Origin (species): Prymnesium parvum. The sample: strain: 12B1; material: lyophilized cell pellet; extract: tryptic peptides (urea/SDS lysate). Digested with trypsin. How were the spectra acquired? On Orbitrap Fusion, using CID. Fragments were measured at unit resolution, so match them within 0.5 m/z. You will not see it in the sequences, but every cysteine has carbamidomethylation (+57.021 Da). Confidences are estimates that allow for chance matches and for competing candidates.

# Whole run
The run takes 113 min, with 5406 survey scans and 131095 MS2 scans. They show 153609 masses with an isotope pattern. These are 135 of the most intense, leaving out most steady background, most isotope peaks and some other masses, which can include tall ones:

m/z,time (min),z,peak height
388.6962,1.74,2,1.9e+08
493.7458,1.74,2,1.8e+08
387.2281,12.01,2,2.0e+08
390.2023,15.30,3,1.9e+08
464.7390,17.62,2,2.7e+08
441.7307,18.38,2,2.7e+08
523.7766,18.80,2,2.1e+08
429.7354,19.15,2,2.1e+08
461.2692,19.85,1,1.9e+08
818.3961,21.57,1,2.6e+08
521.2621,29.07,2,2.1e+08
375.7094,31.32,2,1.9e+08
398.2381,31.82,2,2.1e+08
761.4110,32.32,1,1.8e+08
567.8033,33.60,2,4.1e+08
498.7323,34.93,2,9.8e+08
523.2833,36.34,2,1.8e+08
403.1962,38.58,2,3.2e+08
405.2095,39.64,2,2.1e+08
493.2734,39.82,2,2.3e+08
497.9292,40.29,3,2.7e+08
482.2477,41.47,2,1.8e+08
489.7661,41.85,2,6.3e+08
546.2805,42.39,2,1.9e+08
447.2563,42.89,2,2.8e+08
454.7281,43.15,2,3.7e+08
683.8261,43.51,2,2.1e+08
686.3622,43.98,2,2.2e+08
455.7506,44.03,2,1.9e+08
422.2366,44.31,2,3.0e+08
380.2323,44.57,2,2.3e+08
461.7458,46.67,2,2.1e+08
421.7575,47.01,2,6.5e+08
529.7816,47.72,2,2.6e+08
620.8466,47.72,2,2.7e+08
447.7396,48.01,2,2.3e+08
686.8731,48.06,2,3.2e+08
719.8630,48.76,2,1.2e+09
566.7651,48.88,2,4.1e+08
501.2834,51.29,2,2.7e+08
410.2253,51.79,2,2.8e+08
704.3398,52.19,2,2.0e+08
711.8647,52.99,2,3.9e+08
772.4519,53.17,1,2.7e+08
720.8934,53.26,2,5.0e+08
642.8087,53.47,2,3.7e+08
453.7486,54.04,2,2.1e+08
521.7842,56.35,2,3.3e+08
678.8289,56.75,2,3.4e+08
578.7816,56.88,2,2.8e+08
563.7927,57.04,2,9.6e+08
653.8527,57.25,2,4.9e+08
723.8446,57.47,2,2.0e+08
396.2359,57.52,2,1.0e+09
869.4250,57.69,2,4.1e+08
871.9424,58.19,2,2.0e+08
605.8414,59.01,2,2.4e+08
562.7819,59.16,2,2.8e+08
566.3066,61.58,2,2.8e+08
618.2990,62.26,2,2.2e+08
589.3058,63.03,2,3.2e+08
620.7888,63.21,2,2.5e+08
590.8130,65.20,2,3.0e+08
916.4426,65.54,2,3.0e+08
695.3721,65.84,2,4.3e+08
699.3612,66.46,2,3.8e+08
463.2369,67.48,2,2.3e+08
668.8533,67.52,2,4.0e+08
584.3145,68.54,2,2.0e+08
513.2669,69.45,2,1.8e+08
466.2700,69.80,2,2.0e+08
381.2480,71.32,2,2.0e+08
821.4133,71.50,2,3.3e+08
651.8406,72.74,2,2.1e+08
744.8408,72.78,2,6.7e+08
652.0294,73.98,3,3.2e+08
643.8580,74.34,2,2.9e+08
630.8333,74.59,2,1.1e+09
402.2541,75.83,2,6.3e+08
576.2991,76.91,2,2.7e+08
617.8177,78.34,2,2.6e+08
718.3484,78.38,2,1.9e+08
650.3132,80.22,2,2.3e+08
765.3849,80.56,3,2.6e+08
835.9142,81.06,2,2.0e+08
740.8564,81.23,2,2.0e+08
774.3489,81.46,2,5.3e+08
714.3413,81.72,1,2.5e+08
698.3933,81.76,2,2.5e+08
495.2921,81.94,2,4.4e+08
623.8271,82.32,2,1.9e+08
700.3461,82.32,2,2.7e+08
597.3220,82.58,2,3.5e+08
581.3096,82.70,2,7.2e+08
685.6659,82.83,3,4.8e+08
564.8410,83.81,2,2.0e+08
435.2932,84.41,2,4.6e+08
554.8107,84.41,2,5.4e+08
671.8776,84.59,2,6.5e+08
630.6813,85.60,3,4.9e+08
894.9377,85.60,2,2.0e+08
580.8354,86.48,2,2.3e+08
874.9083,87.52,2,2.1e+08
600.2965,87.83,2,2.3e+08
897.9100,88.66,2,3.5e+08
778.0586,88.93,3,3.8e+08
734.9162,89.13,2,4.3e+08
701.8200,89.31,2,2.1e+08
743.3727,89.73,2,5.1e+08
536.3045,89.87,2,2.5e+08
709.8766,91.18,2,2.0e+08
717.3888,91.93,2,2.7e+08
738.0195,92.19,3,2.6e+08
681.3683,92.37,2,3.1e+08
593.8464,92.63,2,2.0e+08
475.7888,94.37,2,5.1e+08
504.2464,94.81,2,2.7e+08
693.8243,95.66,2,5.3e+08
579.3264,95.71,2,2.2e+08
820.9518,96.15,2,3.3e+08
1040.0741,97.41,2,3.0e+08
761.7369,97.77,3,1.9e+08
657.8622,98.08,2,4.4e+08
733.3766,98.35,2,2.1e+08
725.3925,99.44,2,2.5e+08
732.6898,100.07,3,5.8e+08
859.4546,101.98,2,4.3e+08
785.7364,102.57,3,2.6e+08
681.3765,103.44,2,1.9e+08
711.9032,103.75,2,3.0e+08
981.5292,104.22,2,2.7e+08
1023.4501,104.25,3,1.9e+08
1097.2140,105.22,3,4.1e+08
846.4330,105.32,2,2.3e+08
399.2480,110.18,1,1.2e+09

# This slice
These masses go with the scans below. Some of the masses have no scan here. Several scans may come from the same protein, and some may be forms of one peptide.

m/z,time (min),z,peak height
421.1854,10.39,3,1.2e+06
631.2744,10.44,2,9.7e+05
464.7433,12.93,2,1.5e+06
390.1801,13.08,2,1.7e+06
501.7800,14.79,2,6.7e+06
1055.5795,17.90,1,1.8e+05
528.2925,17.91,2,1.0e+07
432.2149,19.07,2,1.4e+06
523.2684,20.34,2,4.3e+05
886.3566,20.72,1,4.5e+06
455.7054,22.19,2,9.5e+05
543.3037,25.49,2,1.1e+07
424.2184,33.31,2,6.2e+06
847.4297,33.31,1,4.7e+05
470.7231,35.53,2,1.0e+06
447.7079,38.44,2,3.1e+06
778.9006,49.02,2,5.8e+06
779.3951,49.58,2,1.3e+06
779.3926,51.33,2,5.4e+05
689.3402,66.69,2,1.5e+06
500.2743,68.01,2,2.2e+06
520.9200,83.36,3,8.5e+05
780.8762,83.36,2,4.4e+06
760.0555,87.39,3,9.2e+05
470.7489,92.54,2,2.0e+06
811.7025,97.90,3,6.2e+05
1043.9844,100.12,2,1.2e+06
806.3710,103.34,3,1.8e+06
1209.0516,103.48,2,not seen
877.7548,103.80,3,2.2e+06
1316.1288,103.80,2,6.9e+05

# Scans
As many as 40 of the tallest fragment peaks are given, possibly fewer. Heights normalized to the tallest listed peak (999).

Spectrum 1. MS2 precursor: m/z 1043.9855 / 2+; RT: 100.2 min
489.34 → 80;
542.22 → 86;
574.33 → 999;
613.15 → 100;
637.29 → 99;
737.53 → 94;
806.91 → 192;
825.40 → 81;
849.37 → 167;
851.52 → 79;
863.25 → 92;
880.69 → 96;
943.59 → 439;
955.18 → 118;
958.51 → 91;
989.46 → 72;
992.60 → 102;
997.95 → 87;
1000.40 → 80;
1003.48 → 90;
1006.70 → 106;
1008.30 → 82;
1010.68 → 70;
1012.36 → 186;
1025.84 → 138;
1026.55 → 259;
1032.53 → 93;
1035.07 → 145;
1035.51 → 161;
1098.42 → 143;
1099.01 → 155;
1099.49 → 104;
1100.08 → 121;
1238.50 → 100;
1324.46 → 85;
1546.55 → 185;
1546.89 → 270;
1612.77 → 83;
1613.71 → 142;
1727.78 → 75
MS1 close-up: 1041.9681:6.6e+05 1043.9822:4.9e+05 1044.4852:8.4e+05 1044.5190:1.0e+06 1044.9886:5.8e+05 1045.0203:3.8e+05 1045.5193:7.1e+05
Peak assignments: 637.29 y7, 806.91 y16++, 849.37 y9, 958.51 y19++, 1035.07 p-H2O++, 1238.50 b12, 1612.77 y16, 1727.78 y17
Likeliest peptide: GNTSDPAGM(ox)YEVLVAGASGFK
Confidence in the match: 90%

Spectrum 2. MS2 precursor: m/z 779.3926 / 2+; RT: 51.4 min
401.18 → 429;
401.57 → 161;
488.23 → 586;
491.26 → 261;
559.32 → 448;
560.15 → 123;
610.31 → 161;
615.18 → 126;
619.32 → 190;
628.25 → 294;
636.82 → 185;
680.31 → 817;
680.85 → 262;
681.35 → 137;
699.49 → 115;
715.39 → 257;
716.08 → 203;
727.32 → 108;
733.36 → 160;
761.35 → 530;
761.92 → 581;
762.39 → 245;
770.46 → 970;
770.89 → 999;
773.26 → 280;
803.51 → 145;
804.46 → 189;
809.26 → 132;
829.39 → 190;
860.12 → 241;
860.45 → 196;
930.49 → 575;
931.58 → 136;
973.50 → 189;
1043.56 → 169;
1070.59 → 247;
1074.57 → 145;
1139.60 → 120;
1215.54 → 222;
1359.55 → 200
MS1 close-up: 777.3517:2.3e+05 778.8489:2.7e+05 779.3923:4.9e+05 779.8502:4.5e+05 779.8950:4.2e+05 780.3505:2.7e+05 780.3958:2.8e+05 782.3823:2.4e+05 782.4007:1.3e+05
Peak assignments: 401.18 y3, 488.23 y4, 559.32 y5, 560.15 y5 M+1, 610.31 b7-H2O, 628.25 b7, 636.82 y13++, 680.31 y14++, 715.39 y7, 770.46 p-H2O++, 829.39 y8, 930.49 y9, 931.58 y9 M+1, 1043.56 y10, 1070.59 b12, 1139.60 b13-H2O, 1215.54 y12, 1359.55 y14
Likeliest peptide: VVSGN(deam)GLTNGVASPER
Confidence in the match: 95%

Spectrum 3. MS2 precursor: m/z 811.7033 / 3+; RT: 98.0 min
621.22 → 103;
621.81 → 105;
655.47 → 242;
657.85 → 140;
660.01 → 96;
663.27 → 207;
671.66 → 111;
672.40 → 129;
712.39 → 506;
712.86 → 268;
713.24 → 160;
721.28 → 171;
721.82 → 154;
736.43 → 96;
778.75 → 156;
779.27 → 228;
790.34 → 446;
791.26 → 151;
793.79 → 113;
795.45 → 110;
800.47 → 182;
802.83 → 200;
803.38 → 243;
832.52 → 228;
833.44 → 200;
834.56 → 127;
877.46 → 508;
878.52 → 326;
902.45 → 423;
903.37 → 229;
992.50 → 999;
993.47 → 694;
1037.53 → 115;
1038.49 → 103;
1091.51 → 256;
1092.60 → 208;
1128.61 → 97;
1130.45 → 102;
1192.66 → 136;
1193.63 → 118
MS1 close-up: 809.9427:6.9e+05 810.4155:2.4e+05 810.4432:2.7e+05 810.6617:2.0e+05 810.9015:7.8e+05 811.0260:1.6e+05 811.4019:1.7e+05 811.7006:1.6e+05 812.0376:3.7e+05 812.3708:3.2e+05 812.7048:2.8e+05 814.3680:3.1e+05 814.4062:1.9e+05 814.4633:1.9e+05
Peak assignments: 621.22 b11++, 671.66 b12++, 712.39 b13-H2O++, 721.28 b13++, 778.75 b14++, 877.46 y7, 878.52 y7 M+1, 902.45 b8, 903.37 b8 M+1, 992.50 y8, 993.47 y8 M+1, 1091.51 y9, 1092.60 y9 M+1, 1128.61 b10, 1192.66 y10, 1193.63 y10 M+1
Likeliest peptide: DM(ox)VHNSAMPEITVDPETFEVR
Confidence in the match: 50%
Close rivals: DMVHNSAM(ox)PEITVDPETFEVR 40%

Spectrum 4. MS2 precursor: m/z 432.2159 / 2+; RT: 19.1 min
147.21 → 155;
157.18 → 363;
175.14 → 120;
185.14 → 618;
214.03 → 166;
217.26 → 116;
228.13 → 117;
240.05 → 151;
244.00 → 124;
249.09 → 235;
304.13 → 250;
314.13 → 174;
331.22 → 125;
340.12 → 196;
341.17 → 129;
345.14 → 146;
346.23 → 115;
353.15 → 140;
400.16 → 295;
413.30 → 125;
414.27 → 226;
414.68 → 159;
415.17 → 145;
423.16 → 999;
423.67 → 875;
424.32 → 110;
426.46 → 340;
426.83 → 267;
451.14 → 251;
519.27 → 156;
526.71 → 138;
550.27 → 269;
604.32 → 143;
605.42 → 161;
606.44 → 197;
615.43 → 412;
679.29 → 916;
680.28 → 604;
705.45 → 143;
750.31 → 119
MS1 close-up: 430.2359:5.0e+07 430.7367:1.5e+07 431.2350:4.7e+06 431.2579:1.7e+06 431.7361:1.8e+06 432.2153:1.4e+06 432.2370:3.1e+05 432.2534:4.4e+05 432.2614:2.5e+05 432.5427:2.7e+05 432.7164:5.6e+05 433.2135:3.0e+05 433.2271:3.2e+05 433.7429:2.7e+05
Peak assignments: 157.18 a2, 175.14 y1, 185.14 b2, 304.13 y2, 314.13 b3, 340.12 y5++, 413.30 b4, 423.16 p-H2O++, 451.14 y3, 550.27 y4, 679.29 y5, 750.31 y6
Likeliest peptide: LAEVM(ox)ER
Confidence in the match: 99%

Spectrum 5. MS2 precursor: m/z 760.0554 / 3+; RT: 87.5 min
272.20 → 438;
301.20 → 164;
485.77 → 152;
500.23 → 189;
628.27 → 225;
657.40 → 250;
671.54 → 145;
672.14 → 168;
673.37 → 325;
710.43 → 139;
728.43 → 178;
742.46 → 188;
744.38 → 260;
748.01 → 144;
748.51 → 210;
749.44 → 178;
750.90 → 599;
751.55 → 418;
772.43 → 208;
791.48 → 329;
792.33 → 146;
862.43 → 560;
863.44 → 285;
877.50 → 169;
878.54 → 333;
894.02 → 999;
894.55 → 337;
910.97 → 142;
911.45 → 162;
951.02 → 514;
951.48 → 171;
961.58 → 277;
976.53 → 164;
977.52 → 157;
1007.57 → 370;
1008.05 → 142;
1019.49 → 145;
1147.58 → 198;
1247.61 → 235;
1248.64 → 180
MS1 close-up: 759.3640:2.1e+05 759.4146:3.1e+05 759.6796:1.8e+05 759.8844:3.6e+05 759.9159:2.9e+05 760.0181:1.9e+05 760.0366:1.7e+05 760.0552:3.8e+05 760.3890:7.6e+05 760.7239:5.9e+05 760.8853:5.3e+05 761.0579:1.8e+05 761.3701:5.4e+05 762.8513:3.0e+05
Peak assignments: 301.20 y3, 672.14 y20+++, 673.37 y7, 744.38 y15-H2O++, 772.43 y8, 894.02 y18++, 951.02 y19++, 1007.57 y20++
Likeliest peptide: YTINPAIAHGMSHLVGSVEPGK
Confidence in the match: 90%

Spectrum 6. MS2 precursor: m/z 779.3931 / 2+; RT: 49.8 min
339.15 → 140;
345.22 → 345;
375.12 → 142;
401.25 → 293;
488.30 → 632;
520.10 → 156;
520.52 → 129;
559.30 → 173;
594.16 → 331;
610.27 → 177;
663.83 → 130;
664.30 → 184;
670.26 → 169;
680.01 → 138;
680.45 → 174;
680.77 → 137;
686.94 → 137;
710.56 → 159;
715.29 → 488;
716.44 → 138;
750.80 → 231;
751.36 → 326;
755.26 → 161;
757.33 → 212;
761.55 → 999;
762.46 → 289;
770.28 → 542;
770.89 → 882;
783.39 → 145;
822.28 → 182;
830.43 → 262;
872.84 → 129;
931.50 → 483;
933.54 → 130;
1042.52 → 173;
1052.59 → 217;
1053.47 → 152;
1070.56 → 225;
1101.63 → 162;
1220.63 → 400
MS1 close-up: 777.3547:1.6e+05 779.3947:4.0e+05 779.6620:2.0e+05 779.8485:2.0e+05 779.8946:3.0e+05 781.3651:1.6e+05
The same precursor as scan 2, but 2 min earlier. A modification may sit on another residue here, which would move the fragments between the two sites. Recurring here: scan 2's b12, y3, y4, y5, y7 and y14++.
Peak assignments: 401.25 y3, 488.30 y4, 559.30 y5, 610.27 b7-NH3, 680.45 y14++, 715.29 y7, 716.44 y7 M+1, 770.28 p-H2O++, 830.43 y8, 931.50 y9, 1052.59 b12-H2O, 1053.47 b12-H2O M+1, 1070.56 b12, 1101.63 y11
Likeliest peptide: VVSGNGLTN(deam)GVASPER
Confidence in the match: 98%

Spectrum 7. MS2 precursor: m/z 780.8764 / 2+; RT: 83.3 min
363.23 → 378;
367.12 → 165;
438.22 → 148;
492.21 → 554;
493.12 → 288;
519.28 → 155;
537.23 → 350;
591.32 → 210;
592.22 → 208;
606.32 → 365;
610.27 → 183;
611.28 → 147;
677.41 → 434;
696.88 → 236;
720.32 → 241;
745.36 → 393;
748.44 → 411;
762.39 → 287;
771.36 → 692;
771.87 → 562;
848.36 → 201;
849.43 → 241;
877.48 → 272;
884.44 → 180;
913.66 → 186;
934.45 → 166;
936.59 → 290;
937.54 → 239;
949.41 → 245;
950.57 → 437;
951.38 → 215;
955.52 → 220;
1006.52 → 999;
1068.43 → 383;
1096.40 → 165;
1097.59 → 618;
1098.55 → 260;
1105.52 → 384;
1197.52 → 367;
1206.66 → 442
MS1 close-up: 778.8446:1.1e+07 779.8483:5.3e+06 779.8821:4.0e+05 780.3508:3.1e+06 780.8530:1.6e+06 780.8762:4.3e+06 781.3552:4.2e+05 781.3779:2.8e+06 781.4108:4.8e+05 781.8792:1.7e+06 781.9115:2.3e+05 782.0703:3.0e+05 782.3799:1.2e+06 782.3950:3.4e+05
Peak assignments: 438.22 b4-H2O, 519.28 y5, 537.23 b5-H2O, 606.32 y6, 677.41 y7, 696.88 y13++, 745.36 y14++, 748.44 y8, 771.87 p-H2O++, 877.48 y9, 884.44 b8, 955.52 b9, 1006.52 y10, 1105.52 y11, 1206.66 y12
Likeliest peptide: APWTVEEAASDAVSK
Confidence in the match: 99%

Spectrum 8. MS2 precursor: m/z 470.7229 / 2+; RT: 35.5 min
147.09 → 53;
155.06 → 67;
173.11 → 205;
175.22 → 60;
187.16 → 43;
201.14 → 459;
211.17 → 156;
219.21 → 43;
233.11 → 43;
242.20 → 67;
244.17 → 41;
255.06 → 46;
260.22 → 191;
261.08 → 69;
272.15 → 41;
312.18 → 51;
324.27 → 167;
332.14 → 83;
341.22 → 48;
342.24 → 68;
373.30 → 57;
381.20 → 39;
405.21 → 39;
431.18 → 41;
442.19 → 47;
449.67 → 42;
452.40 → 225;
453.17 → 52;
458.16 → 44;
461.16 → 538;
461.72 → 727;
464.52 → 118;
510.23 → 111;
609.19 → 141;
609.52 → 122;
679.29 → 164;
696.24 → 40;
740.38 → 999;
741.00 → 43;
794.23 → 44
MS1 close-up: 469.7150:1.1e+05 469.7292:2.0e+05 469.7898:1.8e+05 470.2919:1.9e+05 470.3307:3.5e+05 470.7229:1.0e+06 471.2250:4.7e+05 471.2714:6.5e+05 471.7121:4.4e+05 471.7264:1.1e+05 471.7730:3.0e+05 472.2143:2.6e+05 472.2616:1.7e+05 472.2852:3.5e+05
Peak assignments: 147.09 y1, 173.11 a2, 201.14 b2, 332.14 b3, 381.20 y3, 431.18 b4, 461.72 p-H2O++, 510.23 y4, 609.19 y5, 740.38 y6, 794.23 b7
Likeliest peptide: AEMVEAYK
Confidence in the match: 99%

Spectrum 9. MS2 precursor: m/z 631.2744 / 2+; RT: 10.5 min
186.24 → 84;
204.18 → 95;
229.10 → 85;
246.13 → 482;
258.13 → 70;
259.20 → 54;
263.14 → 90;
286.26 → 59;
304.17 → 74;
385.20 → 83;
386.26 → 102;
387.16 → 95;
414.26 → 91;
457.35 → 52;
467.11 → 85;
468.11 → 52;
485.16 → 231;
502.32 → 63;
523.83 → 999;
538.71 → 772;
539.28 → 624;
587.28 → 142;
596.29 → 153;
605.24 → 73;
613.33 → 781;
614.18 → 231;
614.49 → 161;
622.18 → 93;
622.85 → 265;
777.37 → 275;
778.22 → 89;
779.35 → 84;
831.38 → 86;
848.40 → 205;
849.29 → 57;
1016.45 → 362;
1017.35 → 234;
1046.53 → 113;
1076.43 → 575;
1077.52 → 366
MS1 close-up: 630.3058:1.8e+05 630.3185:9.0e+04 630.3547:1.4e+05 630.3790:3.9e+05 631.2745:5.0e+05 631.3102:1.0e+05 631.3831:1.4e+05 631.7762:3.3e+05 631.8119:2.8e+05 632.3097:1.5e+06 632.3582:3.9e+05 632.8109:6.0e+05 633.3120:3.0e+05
Peak assignments: 186.24 b2, 229.10 y2-NH3, 246.13 y2, 386.26 a4, 414.26 b4, 457.35 a5, 485.16 b5, 538.71 y10++, 587.28 y5-H2O, 605.24 y5, 622.18 p-H2O++, 777.37 y7, 778.22 y7 M+1, 831.38 y8-NH3, 848.40 y8, 849.29 y8 M+1, 1016.45 b10, 1017.35 b10 M+1, 1076.43 y10, 1077.52 y10 M+1
Likeliest peptide: GKPMAGDEDDAR
Confidence in the match: 90%

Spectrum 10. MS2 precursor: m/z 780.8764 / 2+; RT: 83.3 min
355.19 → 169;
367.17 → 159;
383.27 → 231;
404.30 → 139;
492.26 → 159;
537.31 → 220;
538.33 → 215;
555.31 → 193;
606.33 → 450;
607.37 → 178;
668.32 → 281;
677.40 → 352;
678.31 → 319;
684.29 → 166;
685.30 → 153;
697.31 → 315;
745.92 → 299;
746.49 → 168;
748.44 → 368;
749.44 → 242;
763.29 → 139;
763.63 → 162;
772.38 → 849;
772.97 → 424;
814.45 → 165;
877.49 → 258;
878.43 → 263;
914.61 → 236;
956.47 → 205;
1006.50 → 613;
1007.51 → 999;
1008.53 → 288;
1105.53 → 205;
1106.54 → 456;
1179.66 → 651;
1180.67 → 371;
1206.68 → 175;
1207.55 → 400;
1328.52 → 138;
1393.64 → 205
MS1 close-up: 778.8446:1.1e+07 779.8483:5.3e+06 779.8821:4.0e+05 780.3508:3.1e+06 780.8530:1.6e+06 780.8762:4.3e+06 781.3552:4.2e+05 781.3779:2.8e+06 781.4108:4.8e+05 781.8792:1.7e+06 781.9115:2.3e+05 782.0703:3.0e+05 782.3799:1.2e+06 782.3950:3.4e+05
The same precursor as scan 7 and at about the same time. The peaks in common include that scan's y6, y7, y8, y9, y10, y11, y12 and y13++.
Peak assignments: 355.19 b3, 404.30 y4, 537.31 b5-H2O, 555.31 b5, 606.33 y6, 607.37 y6 M+1, 677.40 y7, 684.29 b6, 697.31 y13++, 748.44 y8, 877.49 y9, 1006.50 y10, 1105.53 y11, 1206.68 y12
Likeliest peptide: APWTVEEAASDAVSK
Confidence in the match: 99%

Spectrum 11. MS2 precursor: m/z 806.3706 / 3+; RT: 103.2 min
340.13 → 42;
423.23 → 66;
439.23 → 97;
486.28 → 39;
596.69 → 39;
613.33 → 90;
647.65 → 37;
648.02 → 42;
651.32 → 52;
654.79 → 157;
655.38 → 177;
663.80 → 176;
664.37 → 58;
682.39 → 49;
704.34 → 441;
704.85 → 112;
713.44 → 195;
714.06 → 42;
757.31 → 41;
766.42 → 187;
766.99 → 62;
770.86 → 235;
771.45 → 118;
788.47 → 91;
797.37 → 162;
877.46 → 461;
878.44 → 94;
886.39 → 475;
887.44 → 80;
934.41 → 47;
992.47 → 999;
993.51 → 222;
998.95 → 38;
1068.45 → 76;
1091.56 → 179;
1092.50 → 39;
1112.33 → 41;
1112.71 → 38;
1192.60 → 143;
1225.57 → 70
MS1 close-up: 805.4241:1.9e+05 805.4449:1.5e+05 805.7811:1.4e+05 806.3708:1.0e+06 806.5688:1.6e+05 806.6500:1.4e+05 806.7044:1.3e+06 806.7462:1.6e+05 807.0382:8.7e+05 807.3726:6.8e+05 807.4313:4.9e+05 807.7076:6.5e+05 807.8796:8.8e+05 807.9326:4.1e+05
Peak assignments: 439.23 y7++, 596.69 y10++, 613.33 b11++, 651.32 y5, 654.79 b12-H2O++, 663.80 b12++, 704.34 b13-H2O++, 713.44 b13++, 757.31 y13-H2O++, 766.42 y13++, 770.86 b14++, 877.46 y7, 878.44 y7 M+1, 886.39 b8, 887.44 b8 M+1, 934.41 b17++, 992.47 y8, 993.51 y8 M+1, 998.95 b18-H2O++, 1091.56 y9, 1092.50 y9 M+1, 1112.33 b10, 1192.60 y10, 1225.57 b11
Likeliest peptide: DMVHNSAMPEITVDPETFEVR
Confidence in the match: 90%

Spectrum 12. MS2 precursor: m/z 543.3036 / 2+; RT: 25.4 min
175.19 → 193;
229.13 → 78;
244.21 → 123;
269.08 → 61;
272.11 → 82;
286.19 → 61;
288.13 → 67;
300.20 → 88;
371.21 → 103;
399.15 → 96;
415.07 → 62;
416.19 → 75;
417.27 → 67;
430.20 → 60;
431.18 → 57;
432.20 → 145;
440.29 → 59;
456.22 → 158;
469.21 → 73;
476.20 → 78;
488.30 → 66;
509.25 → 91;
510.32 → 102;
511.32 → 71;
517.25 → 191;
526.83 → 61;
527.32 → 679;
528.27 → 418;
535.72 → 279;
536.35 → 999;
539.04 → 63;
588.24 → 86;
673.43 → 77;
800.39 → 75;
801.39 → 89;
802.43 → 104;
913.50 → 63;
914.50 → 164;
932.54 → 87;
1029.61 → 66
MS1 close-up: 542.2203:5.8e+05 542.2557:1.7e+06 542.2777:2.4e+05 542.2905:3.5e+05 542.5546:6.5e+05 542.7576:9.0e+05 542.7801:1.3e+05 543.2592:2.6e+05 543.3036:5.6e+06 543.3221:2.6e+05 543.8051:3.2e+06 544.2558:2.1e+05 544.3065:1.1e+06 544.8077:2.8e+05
Peak assignments: -
Likeliest peptide: unassigned

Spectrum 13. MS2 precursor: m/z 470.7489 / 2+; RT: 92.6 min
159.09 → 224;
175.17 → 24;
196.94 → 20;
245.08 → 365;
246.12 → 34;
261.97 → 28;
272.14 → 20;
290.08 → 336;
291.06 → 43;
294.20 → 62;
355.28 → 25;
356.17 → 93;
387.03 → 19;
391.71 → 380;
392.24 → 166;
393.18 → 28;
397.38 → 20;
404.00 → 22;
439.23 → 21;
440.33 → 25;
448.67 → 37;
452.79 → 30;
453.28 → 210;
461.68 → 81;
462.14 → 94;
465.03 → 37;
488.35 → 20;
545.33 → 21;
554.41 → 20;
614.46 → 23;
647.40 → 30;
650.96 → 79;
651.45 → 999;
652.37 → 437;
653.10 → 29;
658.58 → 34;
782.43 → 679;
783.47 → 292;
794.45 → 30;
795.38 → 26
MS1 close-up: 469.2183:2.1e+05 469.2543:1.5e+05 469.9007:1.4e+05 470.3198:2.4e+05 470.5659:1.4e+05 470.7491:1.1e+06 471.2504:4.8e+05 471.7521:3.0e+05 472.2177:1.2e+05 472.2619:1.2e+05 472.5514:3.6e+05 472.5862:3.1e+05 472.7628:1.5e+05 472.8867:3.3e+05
Peak assignments: 159.09 b2, 272.14 b3-H2O, 290.08 b3, 294.20 y2, 391.71 y6++, 461.68 p-H2O++, 554.41 y4, 647.40 b6, 651.45 y5, 652.37 y5 M+1, 782.43 y6, 783.47 y6 M+1, 794.45 b7
Likeliest peptide: SAMPFLFK
Confidence in the match: 99%

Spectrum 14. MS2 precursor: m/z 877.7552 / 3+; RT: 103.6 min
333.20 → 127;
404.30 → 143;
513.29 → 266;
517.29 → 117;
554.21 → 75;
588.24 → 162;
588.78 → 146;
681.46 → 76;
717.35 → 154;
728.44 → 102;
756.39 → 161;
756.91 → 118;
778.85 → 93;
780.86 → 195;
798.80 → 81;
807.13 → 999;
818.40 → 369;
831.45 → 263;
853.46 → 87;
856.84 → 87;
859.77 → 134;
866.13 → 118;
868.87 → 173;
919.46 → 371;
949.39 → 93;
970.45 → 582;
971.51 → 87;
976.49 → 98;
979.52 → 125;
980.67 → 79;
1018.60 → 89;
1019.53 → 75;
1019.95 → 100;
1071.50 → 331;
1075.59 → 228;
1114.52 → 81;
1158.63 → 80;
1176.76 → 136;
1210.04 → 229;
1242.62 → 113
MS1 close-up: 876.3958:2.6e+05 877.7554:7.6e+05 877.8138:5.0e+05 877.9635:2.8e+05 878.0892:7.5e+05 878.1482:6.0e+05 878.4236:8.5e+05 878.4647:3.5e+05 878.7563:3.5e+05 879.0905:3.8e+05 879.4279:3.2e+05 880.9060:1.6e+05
Peak assignments: 333.20 y3, 404.30 y4, 517.29 y5, 554.21 b6, 588.24 y6, 588.78 y12++, 717.35 y7, 728.44 b15++, 778.85 b16++, 780.86 y16++, 807.13 b17++, 818.40 y8, 831.45 y17++, 853.46 b9-H2O, 856.84 b18++, 919.46 y9, 970.45 b10, 971.51 b10 M+1, 1018.60 y10, 1071.50 b11, 1075.59 y11, 1114.52 b23++, 1158.63 y12-H2O, 1176.76 y12
Likeliest peptide: AGNPDVMEGVTPGMVTGVTTEAIAGEK
Confidence in the match: 99%

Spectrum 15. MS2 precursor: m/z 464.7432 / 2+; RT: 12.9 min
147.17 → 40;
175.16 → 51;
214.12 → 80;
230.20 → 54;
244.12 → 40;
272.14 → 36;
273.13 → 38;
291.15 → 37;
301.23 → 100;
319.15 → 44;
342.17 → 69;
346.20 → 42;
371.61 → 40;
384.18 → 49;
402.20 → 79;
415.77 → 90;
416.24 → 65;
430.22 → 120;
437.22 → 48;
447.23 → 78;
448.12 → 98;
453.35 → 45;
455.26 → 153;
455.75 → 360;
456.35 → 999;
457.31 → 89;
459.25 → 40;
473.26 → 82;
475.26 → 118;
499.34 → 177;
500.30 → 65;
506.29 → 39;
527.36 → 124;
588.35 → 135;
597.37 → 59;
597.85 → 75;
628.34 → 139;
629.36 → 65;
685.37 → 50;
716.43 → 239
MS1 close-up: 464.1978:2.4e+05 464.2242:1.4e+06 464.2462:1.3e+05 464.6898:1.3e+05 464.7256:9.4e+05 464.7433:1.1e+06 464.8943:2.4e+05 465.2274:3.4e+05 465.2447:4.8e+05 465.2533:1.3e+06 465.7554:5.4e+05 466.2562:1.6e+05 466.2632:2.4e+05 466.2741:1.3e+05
Peak assignments: 175.16 y1, 230.20 b3, 272.14 y2, 273.13 a4, 301.23 b4, 342.17 y3-NH3, 384.18 b5-H2O, 402.20 b5, 455.26 b6-H2O, 455.75 p-H2O++, 473.26 b6, 527.36 y5, 628.34 y6
Likeliest peptide: SAAATAPSPR
Confidence in the match: 99%

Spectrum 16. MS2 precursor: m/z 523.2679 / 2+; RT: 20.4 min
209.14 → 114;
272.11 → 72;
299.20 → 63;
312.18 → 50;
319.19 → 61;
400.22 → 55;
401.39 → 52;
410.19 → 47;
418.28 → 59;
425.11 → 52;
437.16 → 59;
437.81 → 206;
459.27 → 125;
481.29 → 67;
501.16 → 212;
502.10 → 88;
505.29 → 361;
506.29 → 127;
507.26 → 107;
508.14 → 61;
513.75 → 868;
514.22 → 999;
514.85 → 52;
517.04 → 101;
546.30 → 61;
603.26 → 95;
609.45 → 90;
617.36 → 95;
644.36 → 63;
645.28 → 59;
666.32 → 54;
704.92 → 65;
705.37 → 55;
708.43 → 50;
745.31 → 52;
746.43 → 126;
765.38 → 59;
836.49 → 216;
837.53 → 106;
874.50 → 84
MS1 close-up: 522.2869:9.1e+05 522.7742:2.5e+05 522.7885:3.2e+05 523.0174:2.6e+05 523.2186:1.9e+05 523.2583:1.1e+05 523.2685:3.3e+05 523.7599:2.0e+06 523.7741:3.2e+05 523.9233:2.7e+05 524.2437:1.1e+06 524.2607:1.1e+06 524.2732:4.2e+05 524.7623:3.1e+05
Peak assignments: -
Likeliest peptide: no peptide assigned

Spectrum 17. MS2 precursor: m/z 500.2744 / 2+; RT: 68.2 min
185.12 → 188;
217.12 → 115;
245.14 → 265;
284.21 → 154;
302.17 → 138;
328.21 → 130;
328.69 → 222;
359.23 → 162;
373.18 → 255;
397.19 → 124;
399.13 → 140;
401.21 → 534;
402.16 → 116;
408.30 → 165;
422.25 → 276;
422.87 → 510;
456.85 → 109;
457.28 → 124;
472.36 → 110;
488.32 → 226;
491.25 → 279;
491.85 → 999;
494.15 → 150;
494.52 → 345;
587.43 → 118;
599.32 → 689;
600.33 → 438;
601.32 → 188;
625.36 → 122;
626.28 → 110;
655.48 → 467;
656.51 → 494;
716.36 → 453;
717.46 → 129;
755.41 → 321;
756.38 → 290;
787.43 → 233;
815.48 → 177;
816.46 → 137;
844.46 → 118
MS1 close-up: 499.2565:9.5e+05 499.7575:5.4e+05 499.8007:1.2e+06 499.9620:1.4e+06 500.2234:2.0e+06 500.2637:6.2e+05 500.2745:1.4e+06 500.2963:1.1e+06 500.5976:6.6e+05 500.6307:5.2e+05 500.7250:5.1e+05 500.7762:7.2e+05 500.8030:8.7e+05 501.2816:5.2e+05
Peak assignments: 185.12 b2, 284.21 b3, 359.23 y3, 399.13 b4, 408.30 y7++, 456.85 y8++, 472.36 y4, 491.25 p-H2O++, 601.32 y5, 716.36 y6, 717.46 y6 M+1, 815.48 y7
Likeliest peptide: SPVDELALR
Confidence in the match: 99%

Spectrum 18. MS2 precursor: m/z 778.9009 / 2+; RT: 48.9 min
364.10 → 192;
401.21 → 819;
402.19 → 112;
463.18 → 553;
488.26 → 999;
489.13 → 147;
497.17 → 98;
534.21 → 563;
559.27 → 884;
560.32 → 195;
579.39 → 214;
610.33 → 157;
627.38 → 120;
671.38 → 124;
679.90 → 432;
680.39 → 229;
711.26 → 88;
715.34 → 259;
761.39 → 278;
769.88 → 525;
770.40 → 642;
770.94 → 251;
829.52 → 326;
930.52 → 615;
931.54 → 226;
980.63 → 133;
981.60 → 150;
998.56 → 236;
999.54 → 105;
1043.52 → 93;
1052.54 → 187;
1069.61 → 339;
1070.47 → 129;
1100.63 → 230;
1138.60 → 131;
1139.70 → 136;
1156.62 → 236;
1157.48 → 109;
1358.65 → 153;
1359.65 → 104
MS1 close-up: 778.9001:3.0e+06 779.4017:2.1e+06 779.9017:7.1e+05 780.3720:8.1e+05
Against scan 2, the neutral mass is about 0.98 Da lighter. The peaks in common include that scan's y3, y4, y5, y7, y8, y9, y10 and y14++.
Peak assignments: 401.21 y3, 402.19 y3 M+1, 488.26 y4, 489.13 y4 M+1, 497.17 b6-NH3, 559.27 y5, 560.32 y5 M+1, 610.33 b7-NH3, 627.38 b7, 679.90 y14++, 715.34 y7, 769.88 p-H2O++, 829.52 y8, 930.52 y9, 931.54 y9 M+1, 980.63 b11-H2O, 981.60 b11-NH3, 998.56 b11, 999.54 b11 M+1, 1043.52 y10, 1052.54 b12-NH3, 1069.61 b12, 1070.47 b12 M+1, 1100.63 y11, 1138.60 b13-H2O, 1156.62 b13, 1157.48 b13 M+1, 1358.65 y14, 1359.65 y14 M+1
Likeliest peptide: VVSGNGLTNGVASPER
Confidence in the match: 99%

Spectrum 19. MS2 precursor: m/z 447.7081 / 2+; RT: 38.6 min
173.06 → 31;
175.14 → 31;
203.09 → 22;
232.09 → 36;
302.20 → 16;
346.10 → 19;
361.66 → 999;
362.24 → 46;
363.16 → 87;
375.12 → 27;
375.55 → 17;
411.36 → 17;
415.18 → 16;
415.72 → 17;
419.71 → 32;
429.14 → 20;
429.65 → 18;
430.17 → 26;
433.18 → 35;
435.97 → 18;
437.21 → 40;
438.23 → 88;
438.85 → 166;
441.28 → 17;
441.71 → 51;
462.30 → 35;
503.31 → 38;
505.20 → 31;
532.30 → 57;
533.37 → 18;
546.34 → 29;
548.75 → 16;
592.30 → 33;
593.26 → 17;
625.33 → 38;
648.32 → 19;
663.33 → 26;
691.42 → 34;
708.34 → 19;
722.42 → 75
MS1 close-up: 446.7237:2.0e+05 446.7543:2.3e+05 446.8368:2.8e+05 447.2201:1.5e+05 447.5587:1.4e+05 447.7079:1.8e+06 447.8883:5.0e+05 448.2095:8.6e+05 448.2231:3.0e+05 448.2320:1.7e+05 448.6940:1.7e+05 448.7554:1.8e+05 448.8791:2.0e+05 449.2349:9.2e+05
Peak assignments: 173.06 b2, 175.14 y1, 232.09 y2, 361.66 y6++, 363.16 y3, 433.18 b4, 438.85 p-H2O++, 462.30 y4, 532.30 b5, 533.37 b5 M+1, 625.33 y5, 663.33 b6, 722.42 y6
Likeliest peptide: GDPYVMGR
Confidence in the match: 99%

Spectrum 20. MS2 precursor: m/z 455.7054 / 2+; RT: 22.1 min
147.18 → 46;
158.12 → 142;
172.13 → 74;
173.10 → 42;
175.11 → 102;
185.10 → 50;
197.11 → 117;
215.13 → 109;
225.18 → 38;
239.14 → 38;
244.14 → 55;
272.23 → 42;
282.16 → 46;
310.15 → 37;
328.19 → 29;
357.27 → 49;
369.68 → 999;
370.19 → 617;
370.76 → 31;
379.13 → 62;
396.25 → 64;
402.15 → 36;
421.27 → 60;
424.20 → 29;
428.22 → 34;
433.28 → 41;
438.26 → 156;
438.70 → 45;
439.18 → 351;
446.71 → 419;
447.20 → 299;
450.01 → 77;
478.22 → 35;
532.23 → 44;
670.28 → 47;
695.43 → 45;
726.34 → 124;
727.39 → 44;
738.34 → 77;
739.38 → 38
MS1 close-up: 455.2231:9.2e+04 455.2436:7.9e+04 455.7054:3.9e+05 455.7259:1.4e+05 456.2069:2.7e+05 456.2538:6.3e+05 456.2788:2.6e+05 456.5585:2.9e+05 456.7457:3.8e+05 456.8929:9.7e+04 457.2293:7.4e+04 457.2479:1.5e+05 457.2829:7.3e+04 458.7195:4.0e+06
Compared with scan 19, this peptide measures about 15.99 Da heavier. The peaks in common include that scan's b4, b5 and y1. Moved by the same mass, divided by the ion's charge: that scan's y3 to 379.13, y4 to 478.22, y6 to 738.34, y6++ to 369.68.
Peak assignments: 158.12 y1-NH3, 175.11 y1, 215.13 y2-NH3, 369.68 y6++, 379.13 y3, 433.28 b4, 446.71 p-H2O++, 478.22 y4, 532.23 b5, 738.34 y6, 739.38 y6 M+1
Likeliest peptide: GDPYVM(ox)GR
Confidence in the match: 98%

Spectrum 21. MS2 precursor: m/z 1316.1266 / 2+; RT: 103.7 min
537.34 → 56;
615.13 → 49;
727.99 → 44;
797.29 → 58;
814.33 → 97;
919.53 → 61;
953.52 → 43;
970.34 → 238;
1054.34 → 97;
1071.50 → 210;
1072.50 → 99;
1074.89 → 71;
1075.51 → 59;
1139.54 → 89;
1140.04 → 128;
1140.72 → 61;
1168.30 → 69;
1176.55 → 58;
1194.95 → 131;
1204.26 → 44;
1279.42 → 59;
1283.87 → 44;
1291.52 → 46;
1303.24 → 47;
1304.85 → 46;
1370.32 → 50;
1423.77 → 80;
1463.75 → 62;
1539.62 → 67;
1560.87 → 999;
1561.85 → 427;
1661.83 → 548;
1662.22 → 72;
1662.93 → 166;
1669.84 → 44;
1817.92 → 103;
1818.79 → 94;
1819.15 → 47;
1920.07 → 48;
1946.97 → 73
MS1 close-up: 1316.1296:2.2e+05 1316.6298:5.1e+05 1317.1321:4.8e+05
Same neutral mass as scan 14, at another charge and at about the same time. The peaks in common include scan 14's b10, b11, y9, y11 and y12.
Peak assignments: 537.34 b6-NH3, 797.29 b8-NH3, 814.33 b8, 919.53 y9, 953.52 b10-NH3, 970.34 b10, 1054.34 b11-NH3, 1071.50 b11, 1072.50 b11 M+1, 1075.51 y11, 1176.55 y12, 1194.95 y24++, 1463.75 y15, 1539.62 b16-NH3, 1560.87 y16, 1561.85 y16 M+1, 1661.83 y17, 1817.92 y19, 1818.79 y19 M+1, 1946.97 y20
Likeliest peptide: AGNPDVMEGVTPGMVTGVTTEAIAGEK
Confidence in the match: 90%

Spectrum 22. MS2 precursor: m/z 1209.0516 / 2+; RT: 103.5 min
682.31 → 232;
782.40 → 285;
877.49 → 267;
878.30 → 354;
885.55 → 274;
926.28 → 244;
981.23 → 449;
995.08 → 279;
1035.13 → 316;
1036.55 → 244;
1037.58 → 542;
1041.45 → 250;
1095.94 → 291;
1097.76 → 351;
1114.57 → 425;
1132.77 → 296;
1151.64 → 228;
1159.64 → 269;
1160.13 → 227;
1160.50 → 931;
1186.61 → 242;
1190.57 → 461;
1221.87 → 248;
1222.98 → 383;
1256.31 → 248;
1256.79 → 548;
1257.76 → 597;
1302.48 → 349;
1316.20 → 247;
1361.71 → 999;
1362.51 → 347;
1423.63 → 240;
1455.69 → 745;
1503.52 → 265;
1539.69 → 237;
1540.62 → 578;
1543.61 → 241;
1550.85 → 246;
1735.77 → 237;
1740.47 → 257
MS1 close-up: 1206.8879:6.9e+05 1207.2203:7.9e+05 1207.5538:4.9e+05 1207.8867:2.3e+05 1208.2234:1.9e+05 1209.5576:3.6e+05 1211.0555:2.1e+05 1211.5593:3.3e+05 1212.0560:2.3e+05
Peak assignments: 877.49 y7, 1036.55 y18++, 1151.64 y20++, 1540.62 b14
Likeliest peptide: DMVHNSAMPEITVDPETFEVR
Confidence in the match: 60%
Close rivals: another sequence or form 40%

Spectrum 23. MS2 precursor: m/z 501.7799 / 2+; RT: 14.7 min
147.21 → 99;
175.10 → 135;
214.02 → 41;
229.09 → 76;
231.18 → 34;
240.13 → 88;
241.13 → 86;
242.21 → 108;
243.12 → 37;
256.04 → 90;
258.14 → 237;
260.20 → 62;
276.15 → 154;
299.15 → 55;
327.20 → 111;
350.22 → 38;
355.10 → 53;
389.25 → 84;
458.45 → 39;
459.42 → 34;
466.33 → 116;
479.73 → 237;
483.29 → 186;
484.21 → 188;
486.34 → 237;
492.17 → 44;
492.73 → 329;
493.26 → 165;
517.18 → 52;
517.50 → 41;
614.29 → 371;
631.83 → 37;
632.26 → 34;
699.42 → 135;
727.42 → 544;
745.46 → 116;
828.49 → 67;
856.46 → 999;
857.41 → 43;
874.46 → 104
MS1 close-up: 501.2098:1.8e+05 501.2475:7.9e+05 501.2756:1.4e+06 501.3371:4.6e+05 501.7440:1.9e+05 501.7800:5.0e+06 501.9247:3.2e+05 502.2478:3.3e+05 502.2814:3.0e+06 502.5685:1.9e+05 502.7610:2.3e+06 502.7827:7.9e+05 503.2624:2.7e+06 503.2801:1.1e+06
Peak assignments: 147.21 y1, 240.13 b2-H2O, 258.14 b2, 276.15 y2, 389.25 y3, 486.34 b4, 492.73 p-H2O++, 517.18 y4, 614.29 b5, 699.42 a6, 727.42 b6, 745.46 y6, 828.49 a7, 856.46 b7, 857.41 b7 M+1
Likeliest peptide: TRVEQLEK
Confidence in the match: 99%

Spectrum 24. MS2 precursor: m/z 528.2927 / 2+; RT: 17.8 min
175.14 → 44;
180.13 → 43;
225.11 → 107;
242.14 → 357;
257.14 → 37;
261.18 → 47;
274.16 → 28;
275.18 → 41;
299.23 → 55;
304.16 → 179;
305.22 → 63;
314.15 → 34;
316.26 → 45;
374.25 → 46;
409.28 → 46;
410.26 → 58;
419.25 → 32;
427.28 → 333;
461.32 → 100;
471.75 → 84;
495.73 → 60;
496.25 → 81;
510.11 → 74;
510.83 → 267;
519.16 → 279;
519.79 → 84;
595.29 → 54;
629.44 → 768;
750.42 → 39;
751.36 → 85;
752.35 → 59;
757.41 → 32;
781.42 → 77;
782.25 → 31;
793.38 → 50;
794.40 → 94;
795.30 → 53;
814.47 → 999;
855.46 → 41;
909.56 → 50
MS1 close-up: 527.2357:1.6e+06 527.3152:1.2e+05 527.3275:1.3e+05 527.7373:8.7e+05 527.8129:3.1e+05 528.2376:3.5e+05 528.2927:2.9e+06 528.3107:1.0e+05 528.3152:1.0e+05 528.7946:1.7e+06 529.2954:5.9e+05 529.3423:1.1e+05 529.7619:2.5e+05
Peak assignments: 225.11 b2-NH3, 242.14 b2, 257.14 y2-H2O, 275.18 y2, 299.23 b3, 374.25 y3, 409.28 b4-H2O, 410.26 b4-NH3, 427.28 b4, 461.32 y4, 471.75 y9++, 496.25 a5, 519.16 p-H2O++, 595.29 b6, 629.44 y6, 757.41 y7, 781.42 b8, 782.25 b8 M+1, 814.47 y8, 909.56 b9
Likeliest peptide: LQGQPASVQK
Confidence in the match: 99%

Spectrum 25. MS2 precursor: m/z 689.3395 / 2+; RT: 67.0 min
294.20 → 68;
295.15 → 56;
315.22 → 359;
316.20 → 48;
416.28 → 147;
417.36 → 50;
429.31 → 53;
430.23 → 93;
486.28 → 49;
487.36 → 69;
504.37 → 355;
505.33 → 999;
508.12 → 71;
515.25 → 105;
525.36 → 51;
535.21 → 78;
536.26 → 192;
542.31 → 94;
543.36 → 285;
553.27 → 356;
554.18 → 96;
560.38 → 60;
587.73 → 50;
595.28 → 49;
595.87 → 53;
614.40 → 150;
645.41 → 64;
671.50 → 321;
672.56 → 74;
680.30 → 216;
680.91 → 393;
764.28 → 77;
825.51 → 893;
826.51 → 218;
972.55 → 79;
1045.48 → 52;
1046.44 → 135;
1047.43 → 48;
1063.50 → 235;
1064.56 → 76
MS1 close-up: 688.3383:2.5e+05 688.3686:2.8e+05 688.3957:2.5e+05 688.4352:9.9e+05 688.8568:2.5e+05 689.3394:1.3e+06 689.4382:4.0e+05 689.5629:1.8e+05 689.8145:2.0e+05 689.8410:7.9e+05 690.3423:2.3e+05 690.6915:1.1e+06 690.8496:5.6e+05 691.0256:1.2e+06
Peak assignments: 315.22 y3, 416.28 y4, 417.36 y4 M+1, 525.36 a5, 535.21 b5-H2O, 536.26 b5-NH3, 553.27 b5, 554.18 b5 M+1, 614.40 y6, 680.30 p-H2O++, 764.28 b7, 825.51 y8, 826.51 y8 M+1, 972.55 y9, 1045.48 b10-H2O, 1046.44 b10-NH3, 1047.43 b10-NH3 M+1, 1063.50 b10, 1064.56 b10 M+1
Likeliest peptide: GFSNFPNPTTPAK
Confidence in the match: 99%

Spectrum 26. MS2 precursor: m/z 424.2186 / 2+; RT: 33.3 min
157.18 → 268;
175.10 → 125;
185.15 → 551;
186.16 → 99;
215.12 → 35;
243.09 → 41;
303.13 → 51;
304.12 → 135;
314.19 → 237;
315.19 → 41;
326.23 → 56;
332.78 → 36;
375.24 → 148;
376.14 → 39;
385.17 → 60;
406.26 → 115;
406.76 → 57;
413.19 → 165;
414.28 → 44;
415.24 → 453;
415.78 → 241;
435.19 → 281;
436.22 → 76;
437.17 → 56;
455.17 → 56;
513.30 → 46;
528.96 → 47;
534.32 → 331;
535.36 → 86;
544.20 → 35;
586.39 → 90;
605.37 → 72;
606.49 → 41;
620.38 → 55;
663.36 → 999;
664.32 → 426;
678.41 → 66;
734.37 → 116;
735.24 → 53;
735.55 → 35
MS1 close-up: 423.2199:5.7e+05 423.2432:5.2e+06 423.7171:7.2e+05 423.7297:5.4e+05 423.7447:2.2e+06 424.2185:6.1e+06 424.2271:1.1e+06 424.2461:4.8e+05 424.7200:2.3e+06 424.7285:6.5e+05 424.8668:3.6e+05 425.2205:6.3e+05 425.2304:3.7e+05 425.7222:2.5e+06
Against scan 4, the neutral mass is about 15.99 Da lighter. Recurring here: scan 4's b2, b3, b4, y1 and y2. Shifted by that mass: scan 4's y3 to 435.19, y4 to 534.32, y5 to 663.36, y6 to 734.37.
Peak assignments: 157.18 a2, 175.10 y1, 185.15 b2, 304.12 y2, 314.19 b3, 413.19 b4, 414.28 b4 M+1, 415.24 p-H2O++, 435.19 y3, 436.22 y3 M+1, 534.32 y4, 535.36 y4 M+1, 544.20 b5, 663.36 y5, 664.32 y5 M+1, 734.37 y6, 735.24 y6 M+1
Likeliest peptide: LAEVMER
Confidence in the match: 99%

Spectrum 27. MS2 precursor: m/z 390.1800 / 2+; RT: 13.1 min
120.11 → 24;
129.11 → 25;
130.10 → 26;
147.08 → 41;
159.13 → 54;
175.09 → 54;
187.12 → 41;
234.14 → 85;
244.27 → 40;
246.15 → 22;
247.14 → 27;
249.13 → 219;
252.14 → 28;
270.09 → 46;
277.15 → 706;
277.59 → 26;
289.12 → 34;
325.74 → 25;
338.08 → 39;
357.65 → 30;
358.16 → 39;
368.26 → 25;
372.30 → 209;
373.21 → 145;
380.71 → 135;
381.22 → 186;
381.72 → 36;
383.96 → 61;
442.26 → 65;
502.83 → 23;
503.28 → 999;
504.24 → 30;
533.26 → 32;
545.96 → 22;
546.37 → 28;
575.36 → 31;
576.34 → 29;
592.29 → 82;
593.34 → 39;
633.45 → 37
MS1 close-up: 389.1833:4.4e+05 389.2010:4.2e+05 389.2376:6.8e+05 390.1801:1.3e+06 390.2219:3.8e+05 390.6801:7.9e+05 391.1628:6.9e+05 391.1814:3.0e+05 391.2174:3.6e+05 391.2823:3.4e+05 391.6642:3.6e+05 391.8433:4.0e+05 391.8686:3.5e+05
Peak assignments: 129.11 y1-H2O, 130.10 y1-NH3, 147.08 y1, 234.14 y2, 249.13 a2, 252.14 y5++, 277.15 b2, 381.22 p-H2O++, 503.28 y5, 504.24 y5 M+1, 546.37 b5
Likeliest peptide: FEPGDSK
Confidence in the match: 65%
Close rivals: another sequence or form 35%

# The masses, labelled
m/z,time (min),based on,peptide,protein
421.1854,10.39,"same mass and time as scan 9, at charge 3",GKPMAGDEDDAR,FKBP3 basic tilted helix bundle domain-containing protein (A0AB34J193)
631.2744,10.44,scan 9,GKPMAGDEDDAR,FKBP3 basic tilted helix bundle domain-containing protein (A0AB34J193)
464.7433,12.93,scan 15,SAAATAPSPR,mannose-6-phosphate isomerase (A0AB34JWY4)
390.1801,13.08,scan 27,FEPGDSK (uncertain),"Urease (A0AB34JCS5), if the peptide is right"
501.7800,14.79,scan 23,TRVEQLEK,FKBP3 basic tilted helix bundle domain-containing protein (A0AB34J193)
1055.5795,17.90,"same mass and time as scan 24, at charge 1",LQGQPASVQK,FKBP3 basic tilted helix bundle domain-containing protein (A0AB34J193)
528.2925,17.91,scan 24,LQGQPASVQK,FKBP3 basic tilted helix bundle domain-containing protein (A0AB34J193)
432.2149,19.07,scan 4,LAEVM(ox)ER,Urease (A0AB34JCS5)
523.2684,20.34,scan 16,unlabelled,-
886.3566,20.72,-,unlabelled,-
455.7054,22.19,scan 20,GDPYVM(ox)GR,Urease (A0AB34JCS5)
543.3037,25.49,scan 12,unlabelled,-
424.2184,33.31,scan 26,LAEVMER,Urease (A0AB34JCS5)
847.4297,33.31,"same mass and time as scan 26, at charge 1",LAEVMER,Urease (A0AB34JCS5)
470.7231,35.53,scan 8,AEMVEAYK,FKBP3 basic tilted helix bundle domain-containing protein (A0AB34J193)
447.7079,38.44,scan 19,GDPYVMGR,Urease (A0AB34JCS5)
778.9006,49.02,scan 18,VVSGNGLTNGVASPER,Urease (A0AB34JCS5)
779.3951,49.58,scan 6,VVSGNGLTN(deam)GVASPER,Urease (A0AB34JCS5)
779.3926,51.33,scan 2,VVSGN(deam)GLTNGVASPER,Urease (A0AB34JCS5)
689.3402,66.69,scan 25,GFSNFPNPTTPAK,Urease (A0AB34JCS5)
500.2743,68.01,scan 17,SPVDELALR,mannose-6-phosphate isomerase (A0AB34JWY4)
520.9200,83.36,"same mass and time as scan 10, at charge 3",APWTVEEAASDAVSK,FKBP3 basic tilted helix bundle domain-containing protein (A0AB34J193)
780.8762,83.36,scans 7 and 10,APWTVEEAASDAVSK,FKBP3 basic tilted helix bundle domain-containing protein (A0AB34J193)
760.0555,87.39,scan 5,YTINPAIAHGMSHLVGSVEPGK,Urease (A0AB34JCS5)
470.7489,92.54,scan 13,SAMPFLFK,mannose-6-phosphate isomerase (A0AB34JWY4)
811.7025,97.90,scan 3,DM(ox)VHNSAMPEITVDPETFEVR (site uncertain),Urease (A0AB34JCS5)
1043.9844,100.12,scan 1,GNTSDPAGM(ox)YEVLVAGASGFK,Urease (A0AB34JCS5)
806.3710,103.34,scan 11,DMVHNSAMPEITVDPETFEVR,Urease (A0AB34JCS5)
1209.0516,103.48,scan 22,DMVHNSAMPEITVDPETFEVR (uncertain),"Urease (A0AB34JCS5), if the peptide is right"
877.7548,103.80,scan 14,AGNPDVMEGVTPGMVTGVTTEAIAGEK,Urease (A0AB34JCS5)
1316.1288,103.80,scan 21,AGNPDVMEGVTPGMVTGVTTEAIAGEK,Urease (A0AB34JCS5)

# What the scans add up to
- Scans 1, 2, 3, 4, 5, 6, 11, 14, 18, 19, 20, 21, 25 and 26: 8 peptides of Urease (AB1Y20_023302, A0AB34JCS5). These scans cover residues 219-241, 246-266, 361-387, 461-481, 672-693 and 789-809 of its 832 residues. Scans 22 and 27 may belong here too.
- Scans 7, 8, 9, 10, 23 and 24: 5 peptides of FKBP3 basic tilted helix bundle domain-containing protein (AB1Y20_006610, A0AB34J193). These scans cover residues 27-41, 62-71, 76-83, 187-198 and 230-237 of its 537 residues.
- Scans 13, 15 and 17: 3 peptides of mannose-6-phosphate isomerase (AB1Y20_015158, A0AB34JWY4). These scans cover residues 53-62, 202-209 and 342-350 of its 555 residues.